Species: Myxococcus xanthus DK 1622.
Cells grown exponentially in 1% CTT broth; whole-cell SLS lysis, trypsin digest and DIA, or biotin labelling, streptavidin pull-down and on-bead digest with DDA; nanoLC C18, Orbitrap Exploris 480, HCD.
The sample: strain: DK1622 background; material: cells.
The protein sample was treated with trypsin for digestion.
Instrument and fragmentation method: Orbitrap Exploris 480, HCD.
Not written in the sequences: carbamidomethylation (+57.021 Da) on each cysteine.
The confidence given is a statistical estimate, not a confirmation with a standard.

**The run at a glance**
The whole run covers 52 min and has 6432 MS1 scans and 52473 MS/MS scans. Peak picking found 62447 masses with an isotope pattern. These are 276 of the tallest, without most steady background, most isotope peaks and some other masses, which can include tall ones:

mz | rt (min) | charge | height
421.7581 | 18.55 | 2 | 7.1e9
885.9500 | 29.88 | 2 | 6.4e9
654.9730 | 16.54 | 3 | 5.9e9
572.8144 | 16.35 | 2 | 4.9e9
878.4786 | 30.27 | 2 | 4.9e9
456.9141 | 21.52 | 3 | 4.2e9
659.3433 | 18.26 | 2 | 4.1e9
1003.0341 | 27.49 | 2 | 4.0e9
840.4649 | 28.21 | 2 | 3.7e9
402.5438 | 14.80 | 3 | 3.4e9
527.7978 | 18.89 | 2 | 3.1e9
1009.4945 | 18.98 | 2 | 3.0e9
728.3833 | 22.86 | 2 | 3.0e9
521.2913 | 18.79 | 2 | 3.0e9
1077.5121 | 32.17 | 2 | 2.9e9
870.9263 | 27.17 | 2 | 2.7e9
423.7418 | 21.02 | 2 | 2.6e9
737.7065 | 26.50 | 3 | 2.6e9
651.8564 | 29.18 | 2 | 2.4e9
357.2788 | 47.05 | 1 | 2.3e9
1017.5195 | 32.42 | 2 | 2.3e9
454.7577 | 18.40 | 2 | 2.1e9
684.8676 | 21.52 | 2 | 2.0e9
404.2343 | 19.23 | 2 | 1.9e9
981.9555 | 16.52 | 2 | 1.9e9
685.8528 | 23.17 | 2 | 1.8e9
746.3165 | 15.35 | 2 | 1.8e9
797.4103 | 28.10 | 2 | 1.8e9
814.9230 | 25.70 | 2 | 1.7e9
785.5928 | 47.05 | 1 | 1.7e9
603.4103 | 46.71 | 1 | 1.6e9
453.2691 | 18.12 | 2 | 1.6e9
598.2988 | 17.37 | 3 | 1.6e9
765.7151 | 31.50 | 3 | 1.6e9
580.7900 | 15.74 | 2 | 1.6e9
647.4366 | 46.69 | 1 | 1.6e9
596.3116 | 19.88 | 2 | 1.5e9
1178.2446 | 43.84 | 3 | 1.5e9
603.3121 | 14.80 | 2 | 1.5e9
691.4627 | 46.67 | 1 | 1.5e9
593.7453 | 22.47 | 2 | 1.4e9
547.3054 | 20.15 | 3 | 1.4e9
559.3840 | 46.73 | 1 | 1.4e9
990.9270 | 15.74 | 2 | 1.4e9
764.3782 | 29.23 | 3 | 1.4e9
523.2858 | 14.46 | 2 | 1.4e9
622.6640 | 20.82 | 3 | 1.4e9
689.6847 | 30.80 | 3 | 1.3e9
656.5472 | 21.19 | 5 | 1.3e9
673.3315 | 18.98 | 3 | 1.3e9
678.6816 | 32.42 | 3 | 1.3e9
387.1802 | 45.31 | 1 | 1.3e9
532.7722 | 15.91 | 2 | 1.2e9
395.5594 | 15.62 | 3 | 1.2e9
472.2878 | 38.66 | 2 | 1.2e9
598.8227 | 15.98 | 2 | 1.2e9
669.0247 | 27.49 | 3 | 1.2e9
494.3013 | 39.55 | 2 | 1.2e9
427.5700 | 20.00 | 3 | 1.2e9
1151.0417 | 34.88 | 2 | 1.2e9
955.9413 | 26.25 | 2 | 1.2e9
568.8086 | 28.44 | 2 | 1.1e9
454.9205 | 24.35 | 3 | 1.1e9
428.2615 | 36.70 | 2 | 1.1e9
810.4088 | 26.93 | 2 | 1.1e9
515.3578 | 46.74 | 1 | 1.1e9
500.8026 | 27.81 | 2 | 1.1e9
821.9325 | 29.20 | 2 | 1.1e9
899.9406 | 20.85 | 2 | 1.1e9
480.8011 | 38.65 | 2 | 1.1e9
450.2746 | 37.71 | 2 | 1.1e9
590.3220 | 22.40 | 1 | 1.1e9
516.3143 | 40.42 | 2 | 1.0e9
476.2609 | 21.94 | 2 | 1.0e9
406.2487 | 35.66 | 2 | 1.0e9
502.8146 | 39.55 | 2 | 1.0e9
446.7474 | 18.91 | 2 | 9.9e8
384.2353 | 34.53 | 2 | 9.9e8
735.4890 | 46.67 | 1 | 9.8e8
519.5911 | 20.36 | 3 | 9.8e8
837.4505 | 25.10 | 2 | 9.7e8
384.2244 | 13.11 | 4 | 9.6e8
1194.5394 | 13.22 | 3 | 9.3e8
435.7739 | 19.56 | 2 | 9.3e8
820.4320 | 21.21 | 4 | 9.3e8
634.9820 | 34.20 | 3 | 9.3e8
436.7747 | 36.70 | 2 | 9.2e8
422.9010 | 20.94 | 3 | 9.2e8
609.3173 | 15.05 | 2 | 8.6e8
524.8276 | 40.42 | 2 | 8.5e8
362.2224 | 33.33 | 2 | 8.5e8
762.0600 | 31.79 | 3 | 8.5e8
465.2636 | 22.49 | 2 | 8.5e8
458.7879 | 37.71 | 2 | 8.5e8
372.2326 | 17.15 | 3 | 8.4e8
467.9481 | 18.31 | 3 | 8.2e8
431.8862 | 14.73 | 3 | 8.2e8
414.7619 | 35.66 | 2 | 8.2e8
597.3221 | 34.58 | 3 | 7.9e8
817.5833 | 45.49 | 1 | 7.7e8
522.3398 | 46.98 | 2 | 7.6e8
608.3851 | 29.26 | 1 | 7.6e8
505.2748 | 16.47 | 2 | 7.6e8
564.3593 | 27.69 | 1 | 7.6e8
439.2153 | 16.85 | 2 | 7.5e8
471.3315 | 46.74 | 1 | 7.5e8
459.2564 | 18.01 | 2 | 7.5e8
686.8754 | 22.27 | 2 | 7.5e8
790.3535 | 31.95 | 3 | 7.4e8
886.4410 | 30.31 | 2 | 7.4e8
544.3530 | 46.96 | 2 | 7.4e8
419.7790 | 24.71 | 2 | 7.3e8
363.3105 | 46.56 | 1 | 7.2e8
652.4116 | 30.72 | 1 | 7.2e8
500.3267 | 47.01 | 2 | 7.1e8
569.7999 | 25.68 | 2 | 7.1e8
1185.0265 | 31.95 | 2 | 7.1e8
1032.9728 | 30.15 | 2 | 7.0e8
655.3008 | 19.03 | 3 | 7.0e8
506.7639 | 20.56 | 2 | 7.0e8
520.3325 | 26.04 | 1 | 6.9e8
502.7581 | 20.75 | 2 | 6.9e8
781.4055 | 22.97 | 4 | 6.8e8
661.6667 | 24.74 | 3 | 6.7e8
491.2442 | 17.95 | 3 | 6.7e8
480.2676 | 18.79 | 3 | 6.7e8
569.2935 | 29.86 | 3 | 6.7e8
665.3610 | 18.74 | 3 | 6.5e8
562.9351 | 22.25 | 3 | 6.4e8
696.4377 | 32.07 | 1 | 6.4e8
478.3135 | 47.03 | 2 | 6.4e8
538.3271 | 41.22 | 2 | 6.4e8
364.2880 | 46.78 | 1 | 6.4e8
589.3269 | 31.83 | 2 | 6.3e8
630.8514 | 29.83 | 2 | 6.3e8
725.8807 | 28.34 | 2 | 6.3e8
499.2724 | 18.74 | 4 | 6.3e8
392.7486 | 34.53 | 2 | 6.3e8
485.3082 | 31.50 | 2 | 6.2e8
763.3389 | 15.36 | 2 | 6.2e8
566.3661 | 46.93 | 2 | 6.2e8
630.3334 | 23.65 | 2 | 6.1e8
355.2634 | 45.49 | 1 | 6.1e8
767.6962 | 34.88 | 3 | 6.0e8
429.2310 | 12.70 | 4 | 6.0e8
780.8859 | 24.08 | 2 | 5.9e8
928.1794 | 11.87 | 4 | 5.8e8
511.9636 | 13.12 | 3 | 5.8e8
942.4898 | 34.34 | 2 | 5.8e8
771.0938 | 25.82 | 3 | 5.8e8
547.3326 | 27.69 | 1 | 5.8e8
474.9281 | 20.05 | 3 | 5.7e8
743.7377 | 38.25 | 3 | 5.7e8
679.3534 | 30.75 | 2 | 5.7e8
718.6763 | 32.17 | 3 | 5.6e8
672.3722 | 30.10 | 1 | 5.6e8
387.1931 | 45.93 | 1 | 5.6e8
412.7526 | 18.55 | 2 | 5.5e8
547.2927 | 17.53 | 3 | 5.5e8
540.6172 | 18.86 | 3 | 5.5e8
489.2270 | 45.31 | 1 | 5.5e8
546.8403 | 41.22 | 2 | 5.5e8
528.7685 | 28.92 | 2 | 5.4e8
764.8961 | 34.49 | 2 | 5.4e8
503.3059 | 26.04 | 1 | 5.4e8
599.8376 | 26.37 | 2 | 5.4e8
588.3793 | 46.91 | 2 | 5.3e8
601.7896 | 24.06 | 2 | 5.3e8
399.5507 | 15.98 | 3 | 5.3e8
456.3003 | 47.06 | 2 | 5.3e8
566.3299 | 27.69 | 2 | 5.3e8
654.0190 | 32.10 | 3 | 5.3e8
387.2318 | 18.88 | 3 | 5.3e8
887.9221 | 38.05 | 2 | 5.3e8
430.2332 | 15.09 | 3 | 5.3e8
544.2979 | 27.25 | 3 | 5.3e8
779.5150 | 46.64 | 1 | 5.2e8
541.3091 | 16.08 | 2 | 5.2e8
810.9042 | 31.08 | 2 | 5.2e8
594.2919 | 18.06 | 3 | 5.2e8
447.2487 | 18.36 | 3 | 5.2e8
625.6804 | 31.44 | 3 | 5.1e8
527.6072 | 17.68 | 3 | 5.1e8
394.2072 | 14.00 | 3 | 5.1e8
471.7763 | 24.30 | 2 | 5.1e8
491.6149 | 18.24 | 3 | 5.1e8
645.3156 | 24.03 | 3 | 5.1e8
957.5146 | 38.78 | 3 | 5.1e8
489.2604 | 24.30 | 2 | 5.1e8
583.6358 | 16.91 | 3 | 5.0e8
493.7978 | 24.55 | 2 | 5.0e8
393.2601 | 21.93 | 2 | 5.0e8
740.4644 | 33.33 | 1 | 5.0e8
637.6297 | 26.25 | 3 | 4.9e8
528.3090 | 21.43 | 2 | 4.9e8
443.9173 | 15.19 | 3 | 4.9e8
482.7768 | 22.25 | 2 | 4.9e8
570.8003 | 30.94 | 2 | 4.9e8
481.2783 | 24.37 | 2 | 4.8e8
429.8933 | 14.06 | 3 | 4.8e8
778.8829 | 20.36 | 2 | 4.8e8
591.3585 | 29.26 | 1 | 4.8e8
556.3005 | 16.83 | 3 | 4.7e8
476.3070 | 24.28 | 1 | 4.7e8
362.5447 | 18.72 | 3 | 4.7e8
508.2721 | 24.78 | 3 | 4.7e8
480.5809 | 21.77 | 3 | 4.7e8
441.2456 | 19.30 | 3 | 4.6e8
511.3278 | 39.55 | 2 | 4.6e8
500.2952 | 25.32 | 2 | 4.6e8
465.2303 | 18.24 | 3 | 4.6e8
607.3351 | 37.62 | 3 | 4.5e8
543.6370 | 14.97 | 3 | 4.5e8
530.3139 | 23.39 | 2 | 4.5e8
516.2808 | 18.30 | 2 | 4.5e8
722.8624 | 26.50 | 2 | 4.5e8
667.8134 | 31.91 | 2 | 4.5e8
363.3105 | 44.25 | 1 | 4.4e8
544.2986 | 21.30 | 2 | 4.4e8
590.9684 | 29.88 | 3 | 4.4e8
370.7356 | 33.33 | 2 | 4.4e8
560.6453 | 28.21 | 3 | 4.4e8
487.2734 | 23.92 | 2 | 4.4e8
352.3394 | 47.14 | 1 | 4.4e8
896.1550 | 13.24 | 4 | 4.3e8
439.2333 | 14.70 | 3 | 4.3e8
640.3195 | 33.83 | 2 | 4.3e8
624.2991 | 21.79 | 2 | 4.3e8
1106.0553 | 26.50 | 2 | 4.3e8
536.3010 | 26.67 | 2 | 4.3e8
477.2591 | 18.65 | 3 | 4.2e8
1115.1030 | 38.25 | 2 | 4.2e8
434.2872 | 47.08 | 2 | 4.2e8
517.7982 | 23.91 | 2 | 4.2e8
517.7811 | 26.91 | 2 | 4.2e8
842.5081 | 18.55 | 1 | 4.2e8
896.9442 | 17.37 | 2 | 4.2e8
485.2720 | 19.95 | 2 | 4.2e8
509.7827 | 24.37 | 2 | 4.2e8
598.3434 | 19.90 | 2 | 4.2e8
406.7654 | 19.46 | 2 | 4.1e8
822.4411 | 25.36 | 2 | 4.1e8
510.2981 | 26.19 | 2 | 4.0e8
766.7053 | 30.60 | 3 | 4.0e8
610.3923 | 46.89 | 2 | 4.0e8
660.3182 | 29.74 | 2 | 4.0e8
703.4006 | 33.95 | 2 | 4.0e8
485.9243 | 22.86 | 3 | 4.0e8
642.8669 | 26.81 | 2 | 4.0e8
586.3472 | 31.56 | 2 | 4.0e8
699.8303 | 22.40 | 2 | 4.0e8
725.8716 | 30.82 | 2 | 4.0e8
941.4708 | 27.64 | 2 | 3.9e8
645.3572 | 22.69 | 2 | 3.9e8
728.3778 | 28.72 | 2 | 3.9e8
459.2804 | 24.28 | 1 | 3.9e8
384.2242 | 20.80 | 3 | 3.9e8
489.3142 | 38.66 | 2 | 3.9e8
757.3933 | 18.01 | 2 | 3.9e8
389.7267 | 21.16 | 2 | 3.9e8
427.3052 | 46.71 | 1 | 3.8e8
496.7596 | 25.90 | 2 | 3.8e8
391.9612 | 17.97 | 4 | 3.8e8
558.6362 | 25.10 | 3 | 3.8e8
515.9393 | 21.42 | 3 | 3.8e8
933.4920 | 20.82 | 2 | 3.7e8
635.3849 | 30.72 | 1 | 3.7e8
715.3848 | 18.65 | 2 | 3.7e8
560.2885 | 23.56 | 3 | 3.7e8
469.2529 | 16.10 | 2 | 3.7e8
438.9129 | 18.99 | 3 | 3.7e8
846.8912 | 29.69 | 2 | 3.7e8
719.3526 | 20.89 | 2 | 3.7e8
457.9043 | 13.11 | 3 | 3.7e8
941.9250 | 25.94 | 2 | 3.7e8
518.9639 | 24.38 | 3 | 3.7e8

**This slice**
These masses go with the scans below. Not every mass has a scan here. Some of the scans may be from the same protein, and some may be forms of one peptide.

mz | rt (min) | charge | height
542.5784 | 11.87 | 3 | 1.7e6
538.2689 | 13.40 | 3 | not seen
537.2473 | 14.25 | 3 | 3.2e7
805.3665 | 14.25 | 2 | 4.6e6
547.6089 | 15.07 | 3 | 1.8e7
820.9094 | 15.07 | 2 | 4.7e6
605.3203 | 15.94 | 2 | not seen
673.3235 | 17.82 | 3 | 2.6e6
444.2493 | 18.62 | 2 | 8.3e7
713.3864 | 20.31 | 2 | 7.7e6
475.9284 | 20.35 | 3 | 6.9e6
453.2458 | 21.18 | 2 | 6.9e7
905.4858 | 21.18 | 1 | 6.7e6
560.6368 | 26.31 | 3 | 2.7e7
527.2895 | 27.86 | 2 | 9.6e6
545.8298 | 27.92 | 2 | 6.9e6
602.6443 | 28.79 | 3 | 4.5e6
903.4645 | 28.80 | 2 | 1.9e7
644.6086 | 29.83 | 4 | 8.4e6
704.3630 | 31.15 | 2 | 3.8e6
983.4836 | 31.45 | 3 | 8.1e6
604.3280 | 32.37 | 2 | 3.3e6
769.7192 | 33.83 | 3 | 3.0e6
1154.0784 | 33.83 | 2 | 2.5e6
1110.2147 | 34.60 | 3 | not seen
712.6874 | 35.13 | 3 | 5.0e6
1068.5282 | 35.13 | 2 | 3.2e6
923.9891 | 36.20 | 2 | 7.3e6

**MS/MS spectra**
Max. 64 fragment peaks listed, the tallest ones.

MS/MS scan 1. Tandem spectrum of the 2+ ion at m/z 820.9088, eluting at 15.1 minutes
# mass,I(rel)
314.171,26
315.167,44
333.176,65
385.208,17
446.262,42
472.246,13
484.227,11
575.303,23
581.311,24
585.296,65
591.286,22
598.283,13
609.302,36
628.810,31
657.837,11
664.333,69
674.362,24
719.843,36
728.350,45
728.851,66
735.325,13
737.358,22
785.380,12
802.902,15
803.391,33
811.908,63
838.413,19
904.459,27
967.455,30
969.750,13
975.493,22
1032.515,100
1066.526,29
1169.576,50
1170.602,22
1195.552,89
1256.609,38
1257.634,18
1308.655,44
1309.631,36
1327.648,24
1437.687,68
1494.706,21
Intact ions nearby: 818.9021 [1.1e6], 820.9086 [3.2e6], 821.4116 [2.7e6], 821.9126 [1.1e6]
Putative IDs:
1. AIEASHGATEVEIEGK (99%)
Labelled peaks: 1032.515 (y10), 1195.552 (b12), 664.333 (y13 2+), 1437.687 (b14), 728.851 (y14 2+), 333.176 (y3), 585.296 (y11 2+), 811.908 (prec-H2O 2+), 1169.576 (y11), 1308.655 (b13), 315.167 (y3-H2O), 446.262 (y4), 1256.609 (y12), 1309.631 (y13-H2O), 609.302 (b6), 719.843 (y14-H2O 2+), 628.810 (y12 2+), 967.455 (b10), 1066.526 (b11), 904.459 (y8), 314.171 (b3), 1327.648 (y13), 674.362 (y6), 575.303 (y5), 591.286 (b6-H2O), 975.493 (y9), 737.358 (b8), 1494.706 (b15), 838.413 (b9), 385.208 (b4), 598.283 (b12 2+), 472.246 (b5), 785.380 (y15 2+), 484.227 (b10 2+)

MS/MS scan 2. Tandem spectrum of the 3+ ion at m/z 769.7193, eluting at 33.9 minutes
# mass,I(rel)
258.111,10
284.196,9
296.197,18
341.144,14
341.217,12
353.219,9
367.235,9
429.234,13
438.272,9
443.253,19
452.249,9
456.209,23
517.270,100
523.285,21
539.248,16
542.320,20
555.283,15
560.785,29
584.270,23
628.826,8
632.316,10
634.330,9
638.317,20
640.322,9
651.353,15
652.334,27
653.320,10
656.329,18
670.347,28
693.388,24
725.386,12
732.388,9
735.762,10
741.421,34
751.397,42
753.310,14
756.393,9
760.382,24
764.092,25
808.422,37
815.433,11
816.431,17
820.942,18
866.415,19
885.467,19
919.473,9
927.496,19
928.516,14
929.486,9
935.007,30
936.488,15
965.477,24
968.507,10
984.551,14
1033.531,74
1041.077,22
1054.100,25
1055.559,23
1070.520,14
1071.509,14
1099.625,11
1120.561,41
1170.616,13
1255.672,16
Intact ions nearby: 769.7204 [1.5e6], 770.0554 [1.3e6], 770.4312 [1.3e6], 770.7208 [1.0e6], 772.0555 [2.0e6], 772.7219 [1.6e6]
Putative IDs:
1. LSLEVWTDGSVSPQDAVAYAAK (90%)
Labelled peaks: 517.270 (y10 2+), 1033.531 (y10), 1120.561 (y11), 808.422 (y8), 560.785 (y11 2+), 693.388 (y7), 523.285 (y5), 542.320 (b5), 443.253 (b4), 296.197 (b3-H2O), 936.488 (y9), 341.144 (int(PQD)), 1070.520 (b10-H2O), 429.234 (int(SLEV)), 452.249 (y4)

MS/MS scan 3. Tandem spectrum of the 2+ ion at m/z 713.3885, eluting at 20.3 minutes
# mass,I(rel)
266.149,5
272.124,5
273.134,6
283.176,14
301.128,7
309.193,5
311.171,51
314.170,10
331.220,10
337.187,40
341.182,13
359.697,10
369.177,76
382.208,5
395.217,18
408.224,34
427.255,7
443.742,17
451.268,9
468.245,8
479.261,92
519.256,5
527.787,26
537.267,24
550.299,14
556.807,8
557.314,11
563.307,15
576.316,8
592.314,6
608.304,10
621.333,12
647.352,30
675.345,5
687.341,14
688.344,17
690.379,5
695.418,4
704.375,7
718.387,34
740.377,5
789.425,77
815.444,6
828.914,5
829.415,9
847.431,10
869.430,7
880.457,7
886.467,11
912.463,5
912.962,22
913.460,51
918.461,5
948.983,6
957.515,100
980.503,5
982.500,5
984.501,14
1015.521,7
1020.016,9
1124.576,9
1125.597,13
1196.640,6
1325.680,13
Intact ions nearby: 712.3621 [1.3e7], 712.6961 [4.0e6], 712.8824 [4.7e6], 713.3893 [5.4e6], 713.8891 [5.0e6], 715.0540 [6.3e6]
Putative IDs:
1. ALEIIEAEPERR (90%)
Labelled peaks: 621.333 (y10 2+), 557.314 (y4), 314.170 (b3), 331.220 (y2), 556.807 (y9 2+), 427.255 (b4), 982.500 (y8-NH3)

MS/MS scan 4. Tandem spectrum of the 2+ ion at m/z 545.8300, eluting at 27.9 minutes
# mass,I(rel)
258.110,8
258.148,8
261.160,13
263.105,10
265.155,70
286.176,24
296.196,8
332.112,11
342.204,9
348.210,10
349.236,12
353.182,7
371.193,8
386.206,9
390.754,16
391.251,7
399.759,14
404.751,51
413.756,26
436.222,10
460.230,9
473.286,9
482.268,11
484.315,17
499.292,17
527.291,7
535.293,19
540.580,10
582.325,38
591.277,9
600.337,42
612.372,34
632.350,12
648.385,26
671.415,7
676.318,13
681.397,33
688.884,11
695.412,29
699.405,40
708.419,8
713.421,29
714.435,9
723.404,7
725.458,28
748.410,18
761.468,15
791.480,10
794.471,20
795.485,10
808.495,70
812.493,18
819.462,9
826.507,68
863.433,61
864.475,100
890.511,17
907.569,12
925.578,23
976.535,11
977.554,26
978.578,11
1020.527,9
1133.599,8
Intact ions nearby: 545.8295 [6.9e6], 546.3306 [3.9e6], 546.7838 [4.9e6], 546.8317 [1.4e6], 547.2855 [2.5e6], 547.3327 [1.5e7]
Putative IDs:
1. IIKEQLTVF (99%)
Labelled peaks: 864.475 (y7), 265.155 (y2), 808.495 (b7-H2O), 826.507 (b7), 404.751 (b7-H2O 2+), 612.372 (b5), 725.458 (b6), 413.756 (b7 2+), 925.578 (b8), 499.292 (int(IKEQ)), 484.315 (b4), 907.569 (b8-H2O), 386.206 (int(KEQ)), 258.148 (int(KE)), 258.110 (int(EQ)), 371.193 (int(EQL)), 353.182 (int(EQL-H2O))

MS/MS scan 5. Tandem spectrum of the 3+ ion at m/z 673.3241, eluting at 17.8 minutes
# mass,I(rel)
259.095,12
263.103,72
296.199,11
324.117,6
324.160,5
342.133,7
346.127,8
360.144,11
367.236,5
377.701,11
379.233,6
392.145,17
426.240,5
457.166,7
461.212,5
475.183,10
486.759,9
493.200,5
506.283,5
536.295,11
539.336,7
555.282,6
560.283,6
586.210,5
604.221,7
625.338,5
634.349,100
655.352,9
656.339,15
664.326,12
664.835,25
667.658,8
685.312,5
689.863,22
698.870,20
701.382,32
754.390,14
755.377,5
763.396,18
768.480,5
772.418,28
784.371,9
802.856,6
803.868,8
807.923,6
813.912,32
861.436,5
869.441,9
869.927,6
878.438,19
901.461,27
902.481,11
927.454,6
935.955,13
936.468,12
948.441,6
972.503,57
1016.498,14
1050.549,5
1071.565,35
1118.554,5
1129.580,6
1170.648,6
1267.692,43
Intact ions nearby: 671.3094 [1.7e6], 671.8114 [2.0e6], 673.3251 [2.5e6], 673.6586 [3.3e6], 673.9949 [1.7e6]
Putative IDs:
1. FDETEEPVVAEAPKEEAK (99%)
Labelled peaks: 634.349 (y12 2+), 263.103 (b2), 972.503 (y9), 1267.692 (y12), 1071.565 (y10), 701.382 (y6), 813.912 (y15 2+), 772.418 (y7), 901.461 (y8), 689.863 (y13-H2O 2+), 698.870 (y13 2+), 878.438 (y16 2+), 763.396 (y14 2+), 392.145 (b3), 754.390 (y14-H2O 2+), 935.955 (y17 2+), 259.095 (int(EE)), 296.199 (int(PVV)), 536.295 (y10 2+), 475.183 (b4-H2O), 486.759 (y9 2+), 869.441 (y16-H2O 2+), 346.127 (int(DET)), 667.658 (prec-NH3 3+), 604.221 (b5-H2O), 927.454 (y17-NH3 2+), 1170.648 (y11), 869.927 (y16-NH3 2+), 555.282 (int(PKEEA)), 367.236 (int(PVVA)), 493.200 (b4), 625.338 (y12-H2O 2+)

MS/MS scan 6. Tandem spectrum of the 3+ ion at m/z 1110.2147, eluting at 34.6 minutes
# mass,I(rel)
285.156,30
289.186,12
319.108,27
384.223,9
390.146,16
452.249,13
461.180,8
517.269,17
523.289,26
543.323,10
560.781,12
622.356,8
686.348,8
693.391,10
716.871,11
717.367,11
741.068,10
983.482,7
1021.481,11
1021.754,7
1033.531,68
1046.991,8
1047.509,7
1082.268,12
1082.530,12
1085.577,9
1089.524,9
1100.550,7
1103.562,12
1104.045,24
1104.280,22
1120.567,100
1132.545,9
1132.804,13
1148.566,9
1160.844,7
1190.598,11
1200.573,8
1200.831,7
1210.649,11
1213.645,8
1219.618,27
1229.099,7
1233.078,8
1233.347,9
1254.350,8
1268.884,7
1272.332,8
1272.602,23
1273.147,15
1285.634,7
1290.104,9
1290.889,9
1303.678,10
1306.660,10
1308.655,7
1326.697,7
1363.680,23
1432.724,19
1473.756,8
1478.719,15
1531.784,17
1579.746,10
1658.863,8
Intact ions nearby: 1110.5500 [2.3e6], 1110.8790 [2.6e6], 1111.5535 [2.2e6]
Compared with scan 2, the neutral mass is about 1021.49 Da heavier. The peaks in common include that scan's y4, y5, y7, y10, y10 2+, y11 and y11 2+.
Putative IDs:
1. VGQVTDFDKLSLEVW(diox)TDGSVSPQDAVAYAAK (90%)
Labelled peaks: 1120.567 (y11), 1033.531 (y10), 285.156 (b3), 1219.618 (y12), 523.289 (y5), 1363.680 (y14), 1432.724 (b13), 1531.784 (b14), 517.269 (y10 2+), 1478.719 (y15), 452.249 (y4), 560.781 (y11 2+), 289.186 (y3), 1103.562 (b10), 1190.598 (b11), 717.367 (b13 2+ 13C), 716.871 (b13 2+), 1579.746 (y16), 1303.678 (b12), 693.391 (y7), 1306.660 (y13), 384.223 (b4), 1085.577 (b10-H2O), 1148.566 (b21 2+), 1046.991 (b19-NH3 2+), 622.356 (y6), 983.482 (b17 2+)

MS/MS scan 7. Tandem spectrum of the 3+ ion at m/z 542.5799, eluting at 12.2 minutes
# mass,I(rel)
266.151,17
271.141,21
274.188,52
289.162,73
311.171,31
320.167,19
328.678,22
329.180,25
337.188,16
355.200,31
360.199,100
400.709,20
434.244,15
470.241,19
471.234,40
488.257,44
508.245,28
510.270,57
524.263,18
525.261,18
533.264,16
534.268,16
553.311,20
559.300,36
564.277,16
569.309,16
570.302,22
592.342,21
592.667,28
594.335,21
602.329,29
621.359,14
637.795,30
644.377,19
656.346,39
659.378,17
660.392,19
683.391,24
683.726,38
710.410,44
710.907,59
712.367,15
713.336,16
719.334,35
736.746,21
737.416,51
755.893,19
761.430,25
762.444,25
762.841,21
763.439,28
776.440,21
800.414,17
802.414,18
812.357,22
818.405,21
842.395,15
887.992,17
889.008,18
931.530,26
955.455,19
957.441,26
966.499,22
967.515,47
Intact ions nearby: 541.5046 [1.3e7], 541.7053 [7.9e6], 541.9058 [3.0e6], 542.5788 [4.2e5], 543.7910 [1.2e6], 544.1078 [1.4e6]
Putative IDs:
1. TSYM(ox)ATHTDAQLDR (90%)
Labelled peaks: 719.334 (y12 2+), 637.795 (y11 2+), 602.329 (y5), 762.841 (y13 2+), 818.405 (y7), 955.455 (y8), 266.151 (y4 2+), 564.277 (y10 2+)

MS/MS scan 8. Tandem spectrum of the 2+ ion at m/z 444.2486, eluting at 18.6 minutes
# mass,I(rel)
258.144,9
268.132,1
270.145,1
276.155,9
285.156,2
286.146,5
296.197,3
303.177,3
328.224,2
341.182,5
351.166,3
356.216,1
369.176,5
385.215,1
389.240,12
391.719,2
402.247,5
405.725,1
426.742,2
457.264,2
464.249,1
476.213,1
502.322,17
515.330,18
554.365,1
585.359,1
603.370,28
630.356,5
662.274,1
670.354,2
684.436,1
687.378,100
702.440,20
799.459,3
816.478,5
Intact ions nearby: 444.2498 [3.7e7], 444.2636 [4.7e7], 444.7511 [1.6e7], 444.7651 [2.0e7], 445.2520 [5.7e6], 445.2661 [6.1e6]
Putative IDs:
1. SIGDLVQR (90%)
Labelled peaks: 687.378 (y6), 515.330 (y4), 258.144 (b3), 630.356 (y5), 402.247 (y3), 303.177 (y2), 670.354 (y6-NH3), 385.215 (y3-NH3)
Likely also present: ANVTLLEK (2+), giving 276.155 (y2), 285.156 (b3), 389.240 (y3), 502.322 (y4), 603.370 (y5), 702.440 (y6), 816.478 (y7)

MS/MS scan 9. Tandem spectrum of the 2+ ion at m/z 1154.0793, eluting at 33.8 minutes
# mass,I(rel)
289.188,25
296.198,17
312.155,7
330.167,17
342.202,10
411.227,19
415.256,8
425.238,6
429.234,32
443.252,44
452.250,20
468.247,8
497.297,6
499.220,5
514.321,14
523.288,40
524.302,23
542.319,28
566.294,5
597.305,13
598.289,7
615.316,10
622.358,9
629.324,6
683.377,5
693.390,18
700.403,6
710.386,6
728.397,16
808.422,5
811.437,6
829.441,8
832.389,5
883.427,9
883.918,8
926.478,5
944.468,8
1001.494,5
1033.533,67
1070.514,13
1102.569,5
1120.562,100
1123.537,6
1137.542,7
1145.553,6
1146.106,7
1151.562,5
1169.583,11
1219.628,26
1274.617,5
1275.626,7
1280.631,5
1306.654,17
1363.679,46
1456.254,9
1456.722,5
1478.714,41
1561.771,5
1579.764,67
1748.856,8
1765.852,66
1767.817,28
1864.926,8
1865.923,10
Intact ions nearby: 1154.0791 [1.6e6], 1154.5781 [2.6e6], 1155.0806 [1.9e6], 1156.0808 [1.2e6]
Same neutral mass as scan 2, in a different charge state and at about the same time. The peaks in common include scan 2's b4, b5, y4, y5, y7, y8, y10 and y11.
Putative IDs:
1. LSLEVWTDGSVSPQDAVAYAAK (99%)
Labelled peaks: 1120.562 (y11), 1579.764 (y16), 1033.533 (y10), 1765.852 (y17), 1363.679 (y14), 443.252 (b4), 1478.714 (y15), 523.288 (y5), 429.234 (int(SLEV)), 1767.817 (b17-NH3), 542.319 (b5), 1219.628 (y12), 289.188 (y3), 524.302 (b5-H2O), 452.250 (y4), 693.390 (y7), 330.167 (int(SLE)), 296.198 (b3-H2O), 1306.654 (y13), 728.397 (b6), 514.321 (a5), 1070.514 (b10-H2O), 1169.583 (b11-H2O), 1865.923 (y18 13C), 342.202 (int(LEV)), 622.358 (y6), 883.427 (y17 2+), 415.256 (a4), 944.468 (b8), 829.441 (b7), 1864.926 (y18), 312.155 (int(SLE-H2O)), 1275.626 (b12 13C), 710.386 (b6-H2O), 700.403 (a6), 1145.553 (prec-NH3 2+), 425.238 (b4-H2O), 811.437 (b7-H2O), 808.422 (y8), 926.478 (b8-H2O), 1561.771 (y16-H2O), 1274.617 (b12), 1102.569 (y11-H2O), 1001.494 (b9)

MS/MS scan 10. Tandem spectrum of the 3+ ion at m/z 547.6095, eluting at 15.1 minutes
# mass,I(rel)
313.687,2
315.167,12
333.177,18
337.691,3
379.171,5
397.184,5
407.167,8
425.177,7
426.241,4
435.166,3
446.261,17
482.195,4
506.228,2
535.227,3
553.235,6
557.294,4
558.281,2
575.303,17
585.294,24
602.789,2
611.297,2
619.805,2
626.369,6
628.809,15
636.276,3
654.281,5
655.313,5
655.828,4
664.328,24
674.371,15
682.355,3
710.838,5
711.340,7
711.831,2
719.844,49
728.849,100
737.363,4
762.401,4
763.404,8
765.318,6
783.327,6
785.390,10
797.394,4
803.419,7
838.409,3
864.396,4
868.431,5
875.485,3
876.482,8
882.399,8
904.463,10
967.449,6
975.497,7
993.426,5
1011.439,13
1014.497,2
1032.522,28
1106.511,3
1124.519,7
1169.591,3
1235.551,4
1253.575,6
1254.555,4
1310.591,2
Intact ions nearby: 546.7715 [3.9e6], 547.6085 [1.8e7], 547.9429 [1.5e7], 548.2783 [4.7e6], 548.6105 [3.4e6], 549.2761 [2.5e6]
The same neutral mass as scan 1, at another charge and at about the same time. Recurring here: that scan's y9, y10, y11, y11 2+, y12 2+, y13 2+, y14 2+ and y15 2+.
Putative IDs:
1. AIEASHGATEVEIEGK (99%)
Labelled peaks: 728.849 (y14 2+), 719.844 (y14-H2O 2+), 1032.522 (y10), 585.294 (y11 2+), 664.328 (y13 2+), 333.177 (y3), 446.261 (y4), 575.303 (y5), 628.809 (y12 2+), 674.371 (y6), 315.167 (y3-H2O), 904.463 (y8), 785.390 (y15 2+), 425.177 (int(EASH)), 975.497 (y9), 803.419 (y7), 967.449 (b10), 737.363 (b8), 557.294 (y5-H2O), 838.409 (b9), 337.691 (y6 2+), 1169.591 (y11), 558.281 (y5-NH3), 619.805 (y12-H2O 2+)

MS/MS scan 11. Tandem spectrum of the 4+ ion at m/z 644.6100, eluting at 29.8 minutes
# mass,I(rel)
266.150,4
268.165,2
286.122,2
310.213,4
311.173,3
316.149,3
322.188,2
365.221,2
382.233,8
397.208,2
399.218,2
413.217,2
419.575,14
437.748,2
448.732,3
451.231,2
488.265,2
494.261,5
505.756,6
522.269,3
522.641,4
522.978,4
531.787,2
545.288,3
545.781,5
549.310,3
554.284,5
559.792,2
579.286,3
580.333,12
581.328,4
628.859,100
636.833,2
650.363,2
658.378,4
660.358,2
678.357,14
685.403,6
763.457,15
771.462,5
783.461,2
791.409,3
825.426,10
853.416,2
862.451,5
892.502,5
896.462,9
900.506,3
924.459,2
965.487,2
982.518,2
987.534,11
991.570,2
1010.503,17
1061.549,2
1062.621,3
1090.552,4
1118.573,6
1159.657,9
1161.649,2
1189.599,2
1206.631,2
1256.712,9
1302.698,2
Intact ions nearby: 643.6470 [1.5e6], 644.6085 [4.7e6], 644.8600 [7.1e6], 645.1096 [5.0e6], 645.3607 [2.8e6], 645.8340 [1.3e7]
Putative IDs:
1. ALHEAGVFANPVIPPAVEPGHALIR (99%)
Labelled peaks: 628.859 (y12 2+), 1010.503 (b10), 763.457 (y7), 419.575 (y12 3+), 678.357 (b7), 580.333 (y11 2+), 825.426 (b8), 1159.657 (y11), 896.462 (b9), 1256.712 (y12), 382.233 (y7 2+), 505.756 (b10 2+), 685.403 (y13 2+), 494.261 (int(PPAVE)), 892.502 (y8), 554.284 (b11 2+), 522.978 (y15 3+ 13C), 310.213 (int(PVI)), 522.641 (y15 3+), 266.150 (int(PPA)), 579.286 (b6), 311.173 (int(NPV)), 522.269 (b5), 448.732 (b9 2+), 322.188 (b3), 451.231 (b4), 783.461 (y15 2+), 991.570 (y9), 365.221 (int(PPAV)), 413.217 (b8 2+), 1302.698 (b13-NH3), 397.208 (int(PAVE)), 437.748 (y8-H2O 2+), 1206.631 (b12), 268.165 (int(PAV)), 1189.599 (b12-NH3), 660.358 (b13 2+), 650.363 (a7)

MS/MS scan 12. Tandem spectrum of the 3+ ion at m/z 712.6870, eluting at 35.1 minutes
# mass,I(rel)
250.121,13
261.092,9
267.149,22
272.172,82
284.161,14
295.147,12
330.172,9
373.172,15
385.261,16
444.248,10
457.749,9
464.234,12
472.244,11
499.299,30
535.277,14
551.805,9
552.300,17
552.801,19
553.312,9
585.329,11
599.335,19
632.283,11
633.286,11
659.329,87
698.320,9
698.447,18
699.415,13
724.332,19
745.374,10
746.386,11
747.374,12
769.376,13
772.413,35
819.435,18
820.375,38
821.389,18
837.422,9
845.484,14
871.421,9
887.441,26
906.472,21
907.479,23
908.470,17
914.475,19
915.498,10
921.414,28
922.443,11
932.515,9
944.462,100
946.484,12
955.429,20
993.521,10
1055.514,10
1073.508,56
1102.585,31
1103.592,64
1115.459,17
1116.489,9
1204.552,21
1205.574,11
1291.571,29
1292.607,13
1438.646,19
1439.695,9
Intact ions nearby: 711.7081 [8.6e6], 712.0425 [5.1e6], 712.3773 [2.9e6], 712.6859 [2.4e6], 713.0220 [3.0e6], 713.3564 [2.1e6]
Putative IDs:
1. IIVTDGVFSMEGDICNLPR (99%)
Labelled peaks: 944.462 (y8), 659.329 (y5), 272.172 (y2), 1073.508 (y9), 772.413 (y6), 499.299 (y4), 1291.571 (y11), 887.441 (y7), 1204.552 (y10), 955.429 (y17 2+), 1438.646 (y12), 599.335 (b6), 385.261 (y3), 373.172 (int(VTDG)), 845.484 (b8), 769.376 (y13 2+), 1055.514 (y9-H2O), 330.172 (y5 2+), 261.092 (int(ME)), 932.515 (b9)

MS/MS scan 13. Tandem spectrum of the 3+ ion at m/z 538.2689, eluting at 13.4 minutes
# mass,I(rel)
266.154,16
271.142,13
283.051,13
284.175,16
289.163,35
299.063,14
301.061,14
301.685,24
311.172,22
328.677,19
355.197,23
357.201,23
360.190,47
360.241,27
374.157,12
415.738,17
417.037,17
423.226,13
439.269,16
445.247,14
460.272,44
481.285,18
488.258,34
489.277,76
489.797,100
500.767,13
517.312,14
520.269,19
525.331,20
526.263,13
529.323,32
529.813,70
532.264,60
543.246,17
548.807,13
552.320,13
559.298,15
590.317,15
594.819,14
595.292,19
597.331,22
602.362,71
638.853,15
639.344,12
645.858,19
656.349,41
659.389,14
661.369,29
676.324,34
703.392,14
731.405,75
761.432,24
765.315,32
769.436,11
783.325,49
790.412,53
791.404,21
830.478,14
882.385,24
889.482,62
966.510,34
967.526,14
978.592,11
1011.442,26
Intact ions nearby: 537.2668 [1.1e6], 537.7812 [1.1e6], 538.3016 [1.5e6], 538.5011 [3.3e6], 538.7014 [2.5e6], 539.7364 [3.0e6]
Putative IDs:
1. EASHGATEVEIEGKR (90%)
Labelled peaks: 489.277 (y4), 731.405 (y6), 602.362 (y5), 532.264 (prec-H2O 3+), 783.325 (b8), 765.315 (b8-H2O), 360.241 (y3), 1011.442 (b10), 301.685 (y5 2+), 882.385 (b9), 357.201 (y6-H2O 2+), 415.738 (y7 2+), 594.819 (y11 2+), 830.478 (y7)

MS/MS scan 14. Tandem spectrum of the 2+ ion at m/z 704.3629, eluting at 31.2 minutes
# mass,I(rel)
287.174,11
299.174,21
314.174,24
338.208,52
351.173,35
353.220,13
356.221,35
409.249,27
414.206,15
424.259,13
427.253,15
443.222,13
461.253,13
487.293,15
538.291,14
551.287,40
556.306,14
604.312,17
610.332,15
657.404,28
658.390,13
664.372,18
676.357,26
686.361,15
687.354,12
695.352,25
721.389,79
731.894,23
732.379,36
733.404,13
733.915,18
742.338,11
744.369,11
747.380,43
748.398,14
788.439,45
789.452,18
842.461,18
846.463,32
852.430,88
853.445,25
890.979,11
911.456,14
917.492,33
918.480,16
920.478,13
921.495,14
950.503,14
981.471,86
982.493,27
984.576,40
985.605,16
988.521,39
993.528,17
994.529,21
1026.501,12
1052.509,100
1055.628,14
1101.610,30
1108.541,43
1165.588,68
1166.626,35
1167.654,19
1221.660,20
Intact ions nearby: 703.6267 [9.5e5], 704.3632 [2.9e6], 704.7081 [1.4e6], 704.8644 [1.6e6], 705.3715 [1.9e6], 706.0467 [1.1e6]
Putative IDs:
1. EILAEMGLSLGM(ox)K (99%)
Labelled peaks: 1052.509 (y10), 852.430 (y8), 981.471 (y9), 721.389 (y7), 1165.588 (y11), 338.208 (b3-H2O), 788.439 (y8-CH4SO), 551.287 (y5), 351.173 (y3), 356.221 (b3), 409.249 (b4-H2O), 695.352 (prec-H2O 2+), 664.372 (y6), 427.253 (b4), 538.291 (b5-H2O), 556.306 (b5), 744.369 (b7), 287.174 (y3-CH4SO)

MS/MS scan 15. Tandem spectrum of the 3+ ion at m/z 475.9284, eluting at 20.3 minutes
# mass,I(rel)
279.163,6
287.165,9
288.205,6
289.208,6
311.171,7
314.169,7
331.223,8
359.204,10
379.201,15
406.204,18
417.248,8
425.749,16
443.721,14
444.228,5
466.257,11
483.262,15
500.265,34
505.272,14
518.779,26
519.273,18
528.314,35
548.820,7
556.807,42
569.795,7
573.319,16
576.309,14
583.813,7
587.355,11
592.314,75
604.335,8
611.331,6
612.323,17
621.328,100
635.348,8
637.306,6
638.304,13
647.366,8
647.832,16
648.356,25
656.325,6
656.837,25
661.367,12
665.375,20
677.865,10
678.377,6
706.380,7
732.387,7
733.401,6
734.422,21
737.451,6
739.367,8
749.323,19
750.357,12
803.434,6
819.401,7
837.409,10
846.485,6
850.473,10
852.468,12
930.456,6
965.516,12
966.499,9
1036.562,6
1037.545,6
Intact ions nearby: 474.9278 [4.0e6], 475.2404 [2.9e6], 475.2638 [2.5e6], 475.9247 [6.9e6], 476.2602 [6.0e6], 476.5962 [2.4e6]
The same neutral mass as scan 3, in a different charge state and at about the same time. The peaks in common include scan 3's b3, y2, y9 2+ and y10 2+.
Putative IDs:
1. ALEIIEAEPERR (99%)
Labelled peaks: 621.328 (y10 2+), 556.807 (y9 2+), 500.265 (y8 2+), 612.323 (y10-H2O 2+), 379.201 (y6 2+), 443.721 (y7 2+), 677.865 (y11 2+), 966.499 (b9), 331.223 (y2), 314.169 (b3), 279.163 (y4 2+)
Likely also present: HYYDIGVAVSGSR (3+), giving 406.204 (y4), 505.272 (y5), 576.309 (y6), 749.323 (b6)

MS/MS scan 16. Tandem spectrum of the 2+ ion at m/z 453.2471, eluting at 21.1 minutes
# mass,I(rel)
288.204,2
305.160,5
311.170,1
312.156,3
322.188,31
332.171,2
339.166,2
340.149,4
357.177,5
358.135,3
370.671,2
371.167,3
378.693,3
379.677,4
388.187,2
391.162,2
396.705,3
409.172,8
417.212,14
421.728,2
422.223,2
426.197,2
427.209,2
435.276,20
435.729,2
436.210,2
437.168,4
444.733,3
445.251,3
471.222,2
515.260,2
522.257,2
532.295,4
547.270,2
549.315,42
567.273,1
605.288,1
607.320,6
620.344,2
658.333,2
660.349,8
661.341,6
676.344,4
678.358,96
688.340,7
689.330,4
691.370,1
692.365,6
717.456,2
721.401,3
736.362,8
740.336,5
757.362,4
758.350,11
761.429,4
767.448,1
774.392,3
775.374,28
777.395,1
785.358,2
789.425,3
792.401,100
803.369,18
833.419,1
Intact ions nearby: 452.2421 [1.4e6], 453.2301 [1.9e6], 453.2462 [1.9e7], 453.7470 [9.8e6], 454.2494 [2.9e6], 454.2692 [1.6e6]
Putative IDs:
1. LNENLFR (99%)
Labelled peaks: 792.401 (y6), 678.358 (y5), 549.315 (y4), 322.188 (y2), 775.374 (y6-NH3), 435.276 (y3), 660.349 (y5-H2O), 357.177 (b3), 305.160 (y2-NH3), 340.149 (b3-NH3), 444.733 (prec-NH3 2+), 774.392 (y6-H2O), 358.135 (int(NEN)), 396.705 (y6 2+), 471.222 (b4), 339.166 (b3-H2O), 388.187 (y6-NH3 2+), 567.273 (b5-NH3)

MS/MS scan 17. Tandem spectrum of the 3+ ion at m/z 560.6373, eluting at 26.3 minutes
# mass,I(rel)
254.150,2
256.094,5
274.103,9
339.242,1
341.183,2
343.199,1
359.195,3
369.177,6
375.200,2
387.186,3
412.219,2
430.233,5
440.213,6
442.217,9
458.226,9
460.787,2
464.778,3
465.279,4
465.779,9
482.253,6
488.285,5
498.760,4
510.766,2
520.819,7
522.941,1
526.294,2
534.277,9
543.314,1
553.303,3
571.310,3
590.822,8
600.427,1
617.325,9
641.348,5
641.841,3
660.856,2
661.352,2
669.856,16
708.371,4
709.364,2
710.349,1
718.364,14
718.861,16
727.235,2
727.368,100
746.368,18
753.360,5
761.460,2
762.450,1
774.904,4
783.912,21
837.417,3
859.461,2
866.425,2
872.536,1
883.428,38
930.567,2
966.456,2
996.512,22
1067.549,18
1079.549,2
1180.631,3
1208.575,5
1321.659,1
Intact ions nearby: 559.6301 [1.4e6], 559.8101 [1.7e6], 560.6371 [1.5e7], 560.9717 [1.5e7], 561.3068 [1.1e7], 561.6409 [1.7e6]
Putative IDs:
1. LLN(deam)GTLALHEELEAR (99%)
Labelled peaks: 727.368 (y13 2+), 883.428 (y7), 996.512 (y8), 783.912 (y14 2+), 746.368 (y6), 1067.549 (y9), 718.861 (y13-NH3 2+), 669.856 (y12 2+), 718.364 (y13-H2O 2+), 534.277 (y9 2+), 442.217 (y7 2+), 617.325 (y5), 274.103 (int(N(deam)GT)), 590.822 (y10 2+), 641.348 (y11 2+), 256.094 (int(N(deam)GT-H2O)), 488.285 (y4), 498.760 (y8 2+), 774.904 (y14-H2O 2+), 387.186 (int(LN(deam)GT)), 1180.631 (y10), 661.352 (y12-H2O 2+ 13C), 375.200 (y3), 660.856 (y12-H2O 2+), 709.364 (b13-NH3 2+), 522.941 (y14 3+), 343.199 (int(GTLA))

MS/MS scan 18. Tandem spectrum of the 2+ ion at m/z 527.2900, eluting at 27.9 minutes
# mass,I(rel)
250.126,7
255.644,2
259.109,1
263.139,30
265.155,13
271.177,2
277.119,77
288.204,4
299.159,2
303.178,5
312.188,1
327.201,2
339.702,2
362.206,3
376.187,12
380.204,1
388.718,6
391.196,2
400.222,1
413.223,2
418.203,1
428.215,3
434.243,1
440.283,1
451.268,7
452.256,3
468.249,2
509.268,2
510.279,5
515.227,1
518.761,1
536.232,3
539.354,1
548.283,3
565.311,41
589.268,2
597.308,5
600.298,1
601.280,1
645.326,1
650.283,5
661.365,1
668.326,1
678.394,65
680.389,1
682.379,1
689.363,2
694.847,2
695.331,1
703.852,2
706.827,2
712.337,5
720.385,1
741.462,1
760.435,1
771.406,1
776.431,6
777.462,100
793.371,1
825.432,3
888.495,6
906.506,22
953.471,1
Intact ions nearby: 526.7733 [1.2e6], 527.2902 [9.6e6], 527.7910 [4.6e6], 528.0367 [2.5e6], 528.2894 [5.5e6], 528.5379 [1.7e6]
Putative IDs:
1. FEVINYIR (99%)
Labelled peaks: 777.462 (y6), 277.119 (b2), 678.394 (y5), 565.311 (y4), 906.506 (y7), 376.187 (b3), 451.268 (y3), 888.495 (y7-H2O), 288.204 (y2), 548.283 (y4-NH3), 391.196 (int(INY)), 327.201 (int(VIN)), 271.177 (y2-NH3), 339.702 (y5 2+), 434.243 (y3-NH3), 661.365 (y5-NH3), 760.435 (y6-NH3), 259.109 (b2-H2O)

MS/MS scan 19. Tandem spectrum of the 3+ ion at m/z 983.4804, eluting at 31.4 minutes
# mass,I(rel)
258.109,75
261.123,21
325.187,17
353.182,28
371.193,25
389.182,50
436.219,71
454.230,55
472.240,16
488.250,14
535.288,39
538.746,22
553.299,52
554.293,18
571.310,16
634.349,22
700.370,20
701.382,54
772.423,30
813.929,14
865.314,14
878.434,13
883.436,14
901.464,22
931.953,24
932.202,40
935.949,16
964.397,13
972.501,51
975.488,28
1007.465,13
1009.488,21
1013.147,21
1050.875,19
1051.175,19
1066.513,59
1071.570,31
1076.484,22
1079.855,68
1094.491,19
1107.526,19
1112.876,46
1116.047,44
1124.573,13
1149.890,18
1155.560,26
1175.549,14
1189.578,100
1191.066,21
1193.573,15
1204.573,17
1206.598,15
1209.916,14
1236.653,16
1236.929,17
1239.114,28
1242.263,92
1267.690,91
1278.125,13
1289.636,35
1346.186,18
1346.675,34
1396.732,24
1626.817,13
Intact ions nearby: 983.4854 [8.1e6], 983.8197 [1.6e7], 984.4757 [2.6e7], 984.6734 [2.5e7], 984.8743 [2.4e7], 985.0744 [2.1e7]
Compared with scan 5, this peptide measures about 930.47 Da heavier. The peaks in common include that scan's y8, y9, y10, y12, y12 2+, y15 2+, y16 2+ and y17 2+. Shifted by that mass: that scan's b2 to 1193.573 (b10 here).
Putative IDs:
1. EQLTVFVNFDETEEPVVAEAPKEEAK (99%)
Labelled peaks: 1189.578 (y21 2+), 1267.690 (y12), 258.109 (b2), 1066.513 (y19 2+), 454.230 (b4-H2O), 701.382 (y6), 553.299 (b5-H2O), 972.501 (y9), 1116.047 (y20 2+), 1289.636 (y23 2+), 1071.570 (y10), 772.423 (y7), 353.182 (b3-H2O), 1239.114 (y22 2+), 371.193 (b3), 1396.732 (y13), 634.349 (y12 2+), 901.464 (y8), 1009.488 (y18 2+), 700.370 (b6-H2O), 1107.526 (y20-NH3 2+), 1346.186 (y24 2+), 935.949 (y17 2+), 472.240 (b4), 571.310 (b5), 1193.573 (b10), 813.929 (y15 2+), 1626.817 (y15), 878.434 (y16 2+)

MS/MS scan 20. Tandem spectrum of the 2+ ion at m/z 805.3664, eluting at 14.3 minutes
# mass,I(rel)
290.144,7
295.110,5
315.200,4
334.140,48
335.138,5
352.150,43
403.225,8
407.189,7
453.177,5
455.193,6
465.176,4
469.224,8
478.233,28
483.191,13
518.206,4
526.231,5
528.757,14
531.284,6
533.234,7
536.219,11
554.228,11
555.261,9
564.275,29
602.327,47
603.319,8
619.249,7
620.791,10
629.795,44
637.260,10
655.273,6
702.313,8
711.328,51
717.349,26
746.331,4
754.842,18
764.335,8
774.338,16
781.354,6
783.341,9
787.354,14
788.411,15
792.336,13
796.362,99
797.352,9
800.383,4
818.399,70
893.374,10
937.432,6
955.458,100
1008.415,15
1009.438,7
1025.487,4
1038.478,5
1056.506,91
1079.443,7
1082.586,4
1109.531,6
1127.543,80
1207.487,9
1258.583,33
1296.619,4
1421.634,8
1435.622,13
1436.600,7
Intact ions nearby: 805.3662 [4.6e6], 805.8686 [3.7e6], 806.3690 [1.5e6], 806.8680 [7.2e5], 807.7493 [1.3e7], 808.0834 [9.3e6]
Relative to scan 7, the neutral mass is about 16.00 Da lighter. Shared peaks include scan 7's y5, y7, y8 and y10 2+. Shifted by that mass, divided by the ion's charge: scan 7's y11 2+ to 629.795, y12 2+ to 711.328, y13 2+ to 754.842.
Putative IDs:
1. TSYMATHTDAQLDR (99%)
Labelled peaks: 955.458 (y8), 796.362 (prec-H2O 2+), 1056.506 (y9), 1127.543 (y10), 818.399 (y7), 711.328 (y12 2+), 334.140 (b3-H2O), 602.327 (y5), 629.795 (y11 2+), 352.150 (b3), 1258.583 (y11), 564.275 (y10 2+), 478.233 (y8 2+), 717.349 (y6), 754.842 (y13 2+), 1008.415 (b9), 528.757 (y9 2+), 1435.622 (b13), 792.336 (b7), 483.191 (b4), 536.219 (b5-H2O), 554.228 (b5), 620.791 (y11-H2O 2+), 637.260 (b6-H2O), 893.374 (b8), 555.261 (y10-H2O 2+), 1207.487 (b11), 702.313 (y12-H2O 2+), 1421.634 (y12), 764.335 (a7), 403.225 (y3), 469.224 (y8-H2O 2+), 1079.443 (b10), 290.144 (y2), 455.193 (a4), 531.284 (y4), 655.273 (b6), 1109.531 (y10-H2O), 526.231 (a5), 453.177 (int(SYMA)), 295.110 (int(YM)), 465.176 (b4-H2O), 800.383 (y7-H2O), 746.331 (y13-NH3 2+)

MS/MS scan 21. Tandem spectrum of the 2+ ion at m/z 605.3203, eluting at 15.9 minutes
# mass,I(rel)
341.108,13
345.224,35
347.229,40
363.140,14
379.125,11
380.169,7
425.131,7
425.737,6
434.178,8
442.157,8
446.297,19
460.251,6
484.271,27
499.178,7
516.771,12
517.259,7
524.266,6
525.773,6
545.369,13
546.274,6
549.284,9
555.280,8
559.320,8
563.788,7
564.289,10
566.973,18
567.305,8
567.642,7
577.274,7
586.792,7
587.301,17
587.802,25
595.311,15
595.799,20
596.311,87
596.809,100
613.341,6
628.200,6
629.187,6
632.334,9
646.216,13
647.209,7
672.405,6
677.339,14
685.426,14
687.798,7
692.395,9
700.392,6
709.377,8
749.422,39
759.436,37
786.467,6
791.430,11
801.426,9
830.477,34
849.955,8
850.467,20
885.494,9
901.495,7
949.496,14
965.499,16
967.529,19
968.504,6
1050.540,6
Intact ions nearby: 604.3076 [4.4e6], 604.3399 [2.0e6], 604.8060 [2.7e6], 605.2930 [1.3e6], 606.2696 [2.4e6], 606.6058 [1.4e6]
Putative IDs:
1. QNHASLVDGIR (99%)
Labelled peaks: 596.809 (prec-NH3 2+), 596.311 (prec-H2O 2+), 759.436 (y7), 345.224 (y3), 830.477 (y8), 484.271 (y9 2+), 967.529 (y9), 363.140 (b3-NH3), 434.178 (b4-NH3), 559.320 (y5), 380.169 (b3), 460.251 (y4), 672.405 (y6)

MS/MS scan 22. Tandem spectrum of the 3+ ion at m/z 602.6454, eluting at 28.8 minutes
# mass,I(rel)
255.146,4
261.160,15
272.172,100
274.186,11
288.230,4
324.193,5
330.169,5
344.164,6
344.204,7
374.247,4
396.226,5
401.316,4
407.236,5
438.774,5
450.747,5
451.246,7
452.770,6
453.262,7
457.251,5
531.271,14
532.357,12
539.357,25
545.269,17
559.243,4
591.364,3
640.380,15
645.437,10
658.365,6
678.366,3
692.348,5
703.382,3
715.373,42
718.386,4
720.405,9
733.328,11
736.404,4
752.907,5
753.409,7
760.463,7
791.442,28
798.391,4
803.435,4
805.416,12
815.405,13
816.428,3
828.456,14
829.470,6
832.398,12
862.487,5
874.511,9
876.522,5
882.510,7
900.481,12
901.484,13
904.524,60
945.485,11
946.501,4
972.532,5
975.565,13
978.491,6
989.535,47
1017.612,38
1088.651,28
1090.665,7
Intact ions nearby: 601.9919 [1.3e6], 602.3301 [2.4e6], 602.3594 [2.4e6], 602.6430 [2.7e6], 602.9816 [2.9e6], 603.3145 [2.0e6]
Putative IDs:
1. VIMVGSNNYLGLSADPR (90%)
Labelled peaks: 272.172 (y2), 715.373 (y7), 545.269 (y5), 828.456 (y8), 815.405 (b8), 344.204 (b3), 255.146 (y2-NH3), 798.391 (b8-NH3)

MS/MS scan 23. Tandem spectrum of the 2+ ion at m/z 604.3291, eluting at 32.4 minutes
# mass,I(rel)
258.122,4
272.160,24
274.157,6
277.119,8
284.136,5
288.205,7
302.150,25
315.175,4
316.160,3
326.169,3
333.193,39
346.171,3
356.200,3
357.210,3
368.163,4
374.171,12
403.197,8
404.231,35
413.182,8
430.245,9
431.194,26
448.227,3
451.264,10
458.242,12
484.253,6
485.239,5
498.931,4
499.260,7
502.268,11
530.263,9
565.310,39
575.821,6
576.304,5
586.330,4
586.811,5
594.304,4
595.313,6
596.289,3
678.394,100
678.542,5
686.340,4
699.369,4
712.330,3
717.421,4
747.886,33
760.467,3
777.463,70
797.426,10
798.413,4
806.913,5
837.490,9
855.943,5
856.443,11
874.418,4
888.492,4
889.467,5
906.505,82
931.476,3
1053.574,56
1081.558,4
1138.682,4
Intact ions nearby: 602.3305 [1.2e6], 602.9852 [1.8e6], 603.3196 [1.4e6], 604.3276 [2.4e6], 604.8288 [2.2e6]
Compared with scan 18, this peptide measures about 154.08 Da heavier. The peaks in common include scan 18's y2, y3, y4, y5, y6 and y7. Shifted by that mass: scan 18's b2 to 431.194 (b4 here), b3 to 530.263 (b5 here).
Putative IDs:
1. GPFEVINYIR (99%)
Labelled peaks: 678.394 (y5), 906.505 (y7), 777.463 (y6), 1053.574 (y8), 565.310 (y4), 431.194 (b4), 302.150 (b3), 374.171 (int(PFE)), 502.268 (a5), 451.264 (y3), 530.263 (b5), 403.197 (a4), 413.182 (b4-H2O), 277.119 (int(FE)), 288.205 (y2), 274.157 (a3), 575.821 (y9 2+), 284.136 (b3-H2O), 888.492 (y7-H2O)

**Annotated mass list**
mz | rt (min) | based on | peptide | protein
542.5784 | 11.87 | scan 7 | TSYM(ox)ATHTDAQLDR | Aminotransferase, class II (Q1D5Z3)
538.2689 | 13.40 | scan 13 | EASHGATEVEIEGKR | Aminotransferase, class II (Q1D5Z3)
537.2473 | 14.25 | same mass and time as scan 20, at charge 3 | TSYMATHTDAQLDR | Aminotransferase, class II (Q1D5Z3)
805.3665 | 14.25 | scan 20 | TSYMATHTDAQLDR | Aminotransferase, class II (Q1D5Z3)
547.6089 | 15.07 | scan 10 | AIEASHGATEVEIEGK | Aminotransferase, class II (Q1D5Z3)
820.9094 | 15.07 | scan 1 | AIEASHGATEVEIEGK | Aminotransferase, class II (Q1D5Z3)
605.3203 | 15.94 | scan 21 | QNHASLVDGIR | Aminotransferase, class II (Q1D5Z3)
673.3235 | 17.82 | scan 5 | FDETEEPVVAEAPKEEAK | rpoA
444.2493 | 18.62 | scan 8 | SIGDLVQR | rpoA
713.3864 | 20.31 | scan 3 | ALEIIEAEPERR | Aminotransferase, class II (Q1D5Z3)
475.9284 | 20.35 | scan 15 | ALEIIEAEPERR | Aminotransferase, class II (Q1D5Z3)
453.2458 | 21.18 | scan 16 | LNENLFR | rpoA
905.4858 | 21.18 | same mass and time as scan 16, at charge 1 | LNENLFR | rpoA
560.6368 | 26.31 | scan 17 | LLN(deam)GTLALHEELEAR | Aminotransferase, class II (Q1D5Z3)
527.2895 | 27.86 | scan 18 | FEVINYIR | Aminotransferase, class II (Q1D5Z3)
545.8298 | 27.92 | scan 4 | IIKEQLTVF | rpoA
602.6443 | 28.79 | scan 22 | VIMVGSNNYLGLSADPR | Aminotransferase, class II (Q1D5Z3)
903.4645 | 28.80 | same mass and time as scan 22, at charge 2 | VIMVGSNNYLGLSADPR | Aminotransferase, class II (Q1D5Z3)
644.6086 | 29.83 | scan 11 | ALHEAGVFANPVIPPAVEPGHALIR | Aminotransferase, class II (Q1D5Z3)
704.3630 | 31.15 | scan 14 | EILAEMGLSLGM(ox)K | rpoA
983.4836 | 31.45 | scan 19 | EQLTVFVNFDETEEPVVAEAPKEEAK | rpoA
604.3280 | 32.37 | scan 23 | GPFEVINYIR | Aminotransferase, class II (Q1D5Z3)
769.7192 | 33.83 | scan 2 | LSLEVWTDGSVSPQDAVAYAAK | rpoA
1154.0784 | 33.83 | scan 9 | LSLEVWTDGSVSPQDAVAYAAK | rpoA
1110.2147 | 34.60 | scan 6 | VGQVTDFDKLSLEVW(diox)TDGSVSPQDAVAYAAK | rpoA
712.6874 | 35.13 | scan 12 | IIVTDGVFSMEGDICNLPR | Aminotransferase, class II (Q1D5Z3)
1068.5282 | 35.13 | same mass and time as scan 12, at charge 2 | IIVTDGVFSMEGDICNLPR | Aminotransferase, class II (Q1D5Z3)
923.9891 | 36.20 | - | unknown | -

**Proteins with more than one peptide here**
- Scans 1, 3, 7, 10, 11, 12, 13, 15, 17, 18, 20, 21, 22 and 23: 11 peptides of Aminotransferase, class II (MXAN_3748, Q1D5Z3). These scans cover residues 28-61, 82-96, 134-144, 175-193, 253-262, 285-296 and 341-379 of its 512 residues.
- Scans 2, 4, 5, 6, 8, 9, 14, 16 and 19: 8 peptides of DNA-directed RNA polymerase subunit alpha (rpoA, Q1D748). These scans cover residues 195-261, 283-290 and 311-323 of its 340 residues.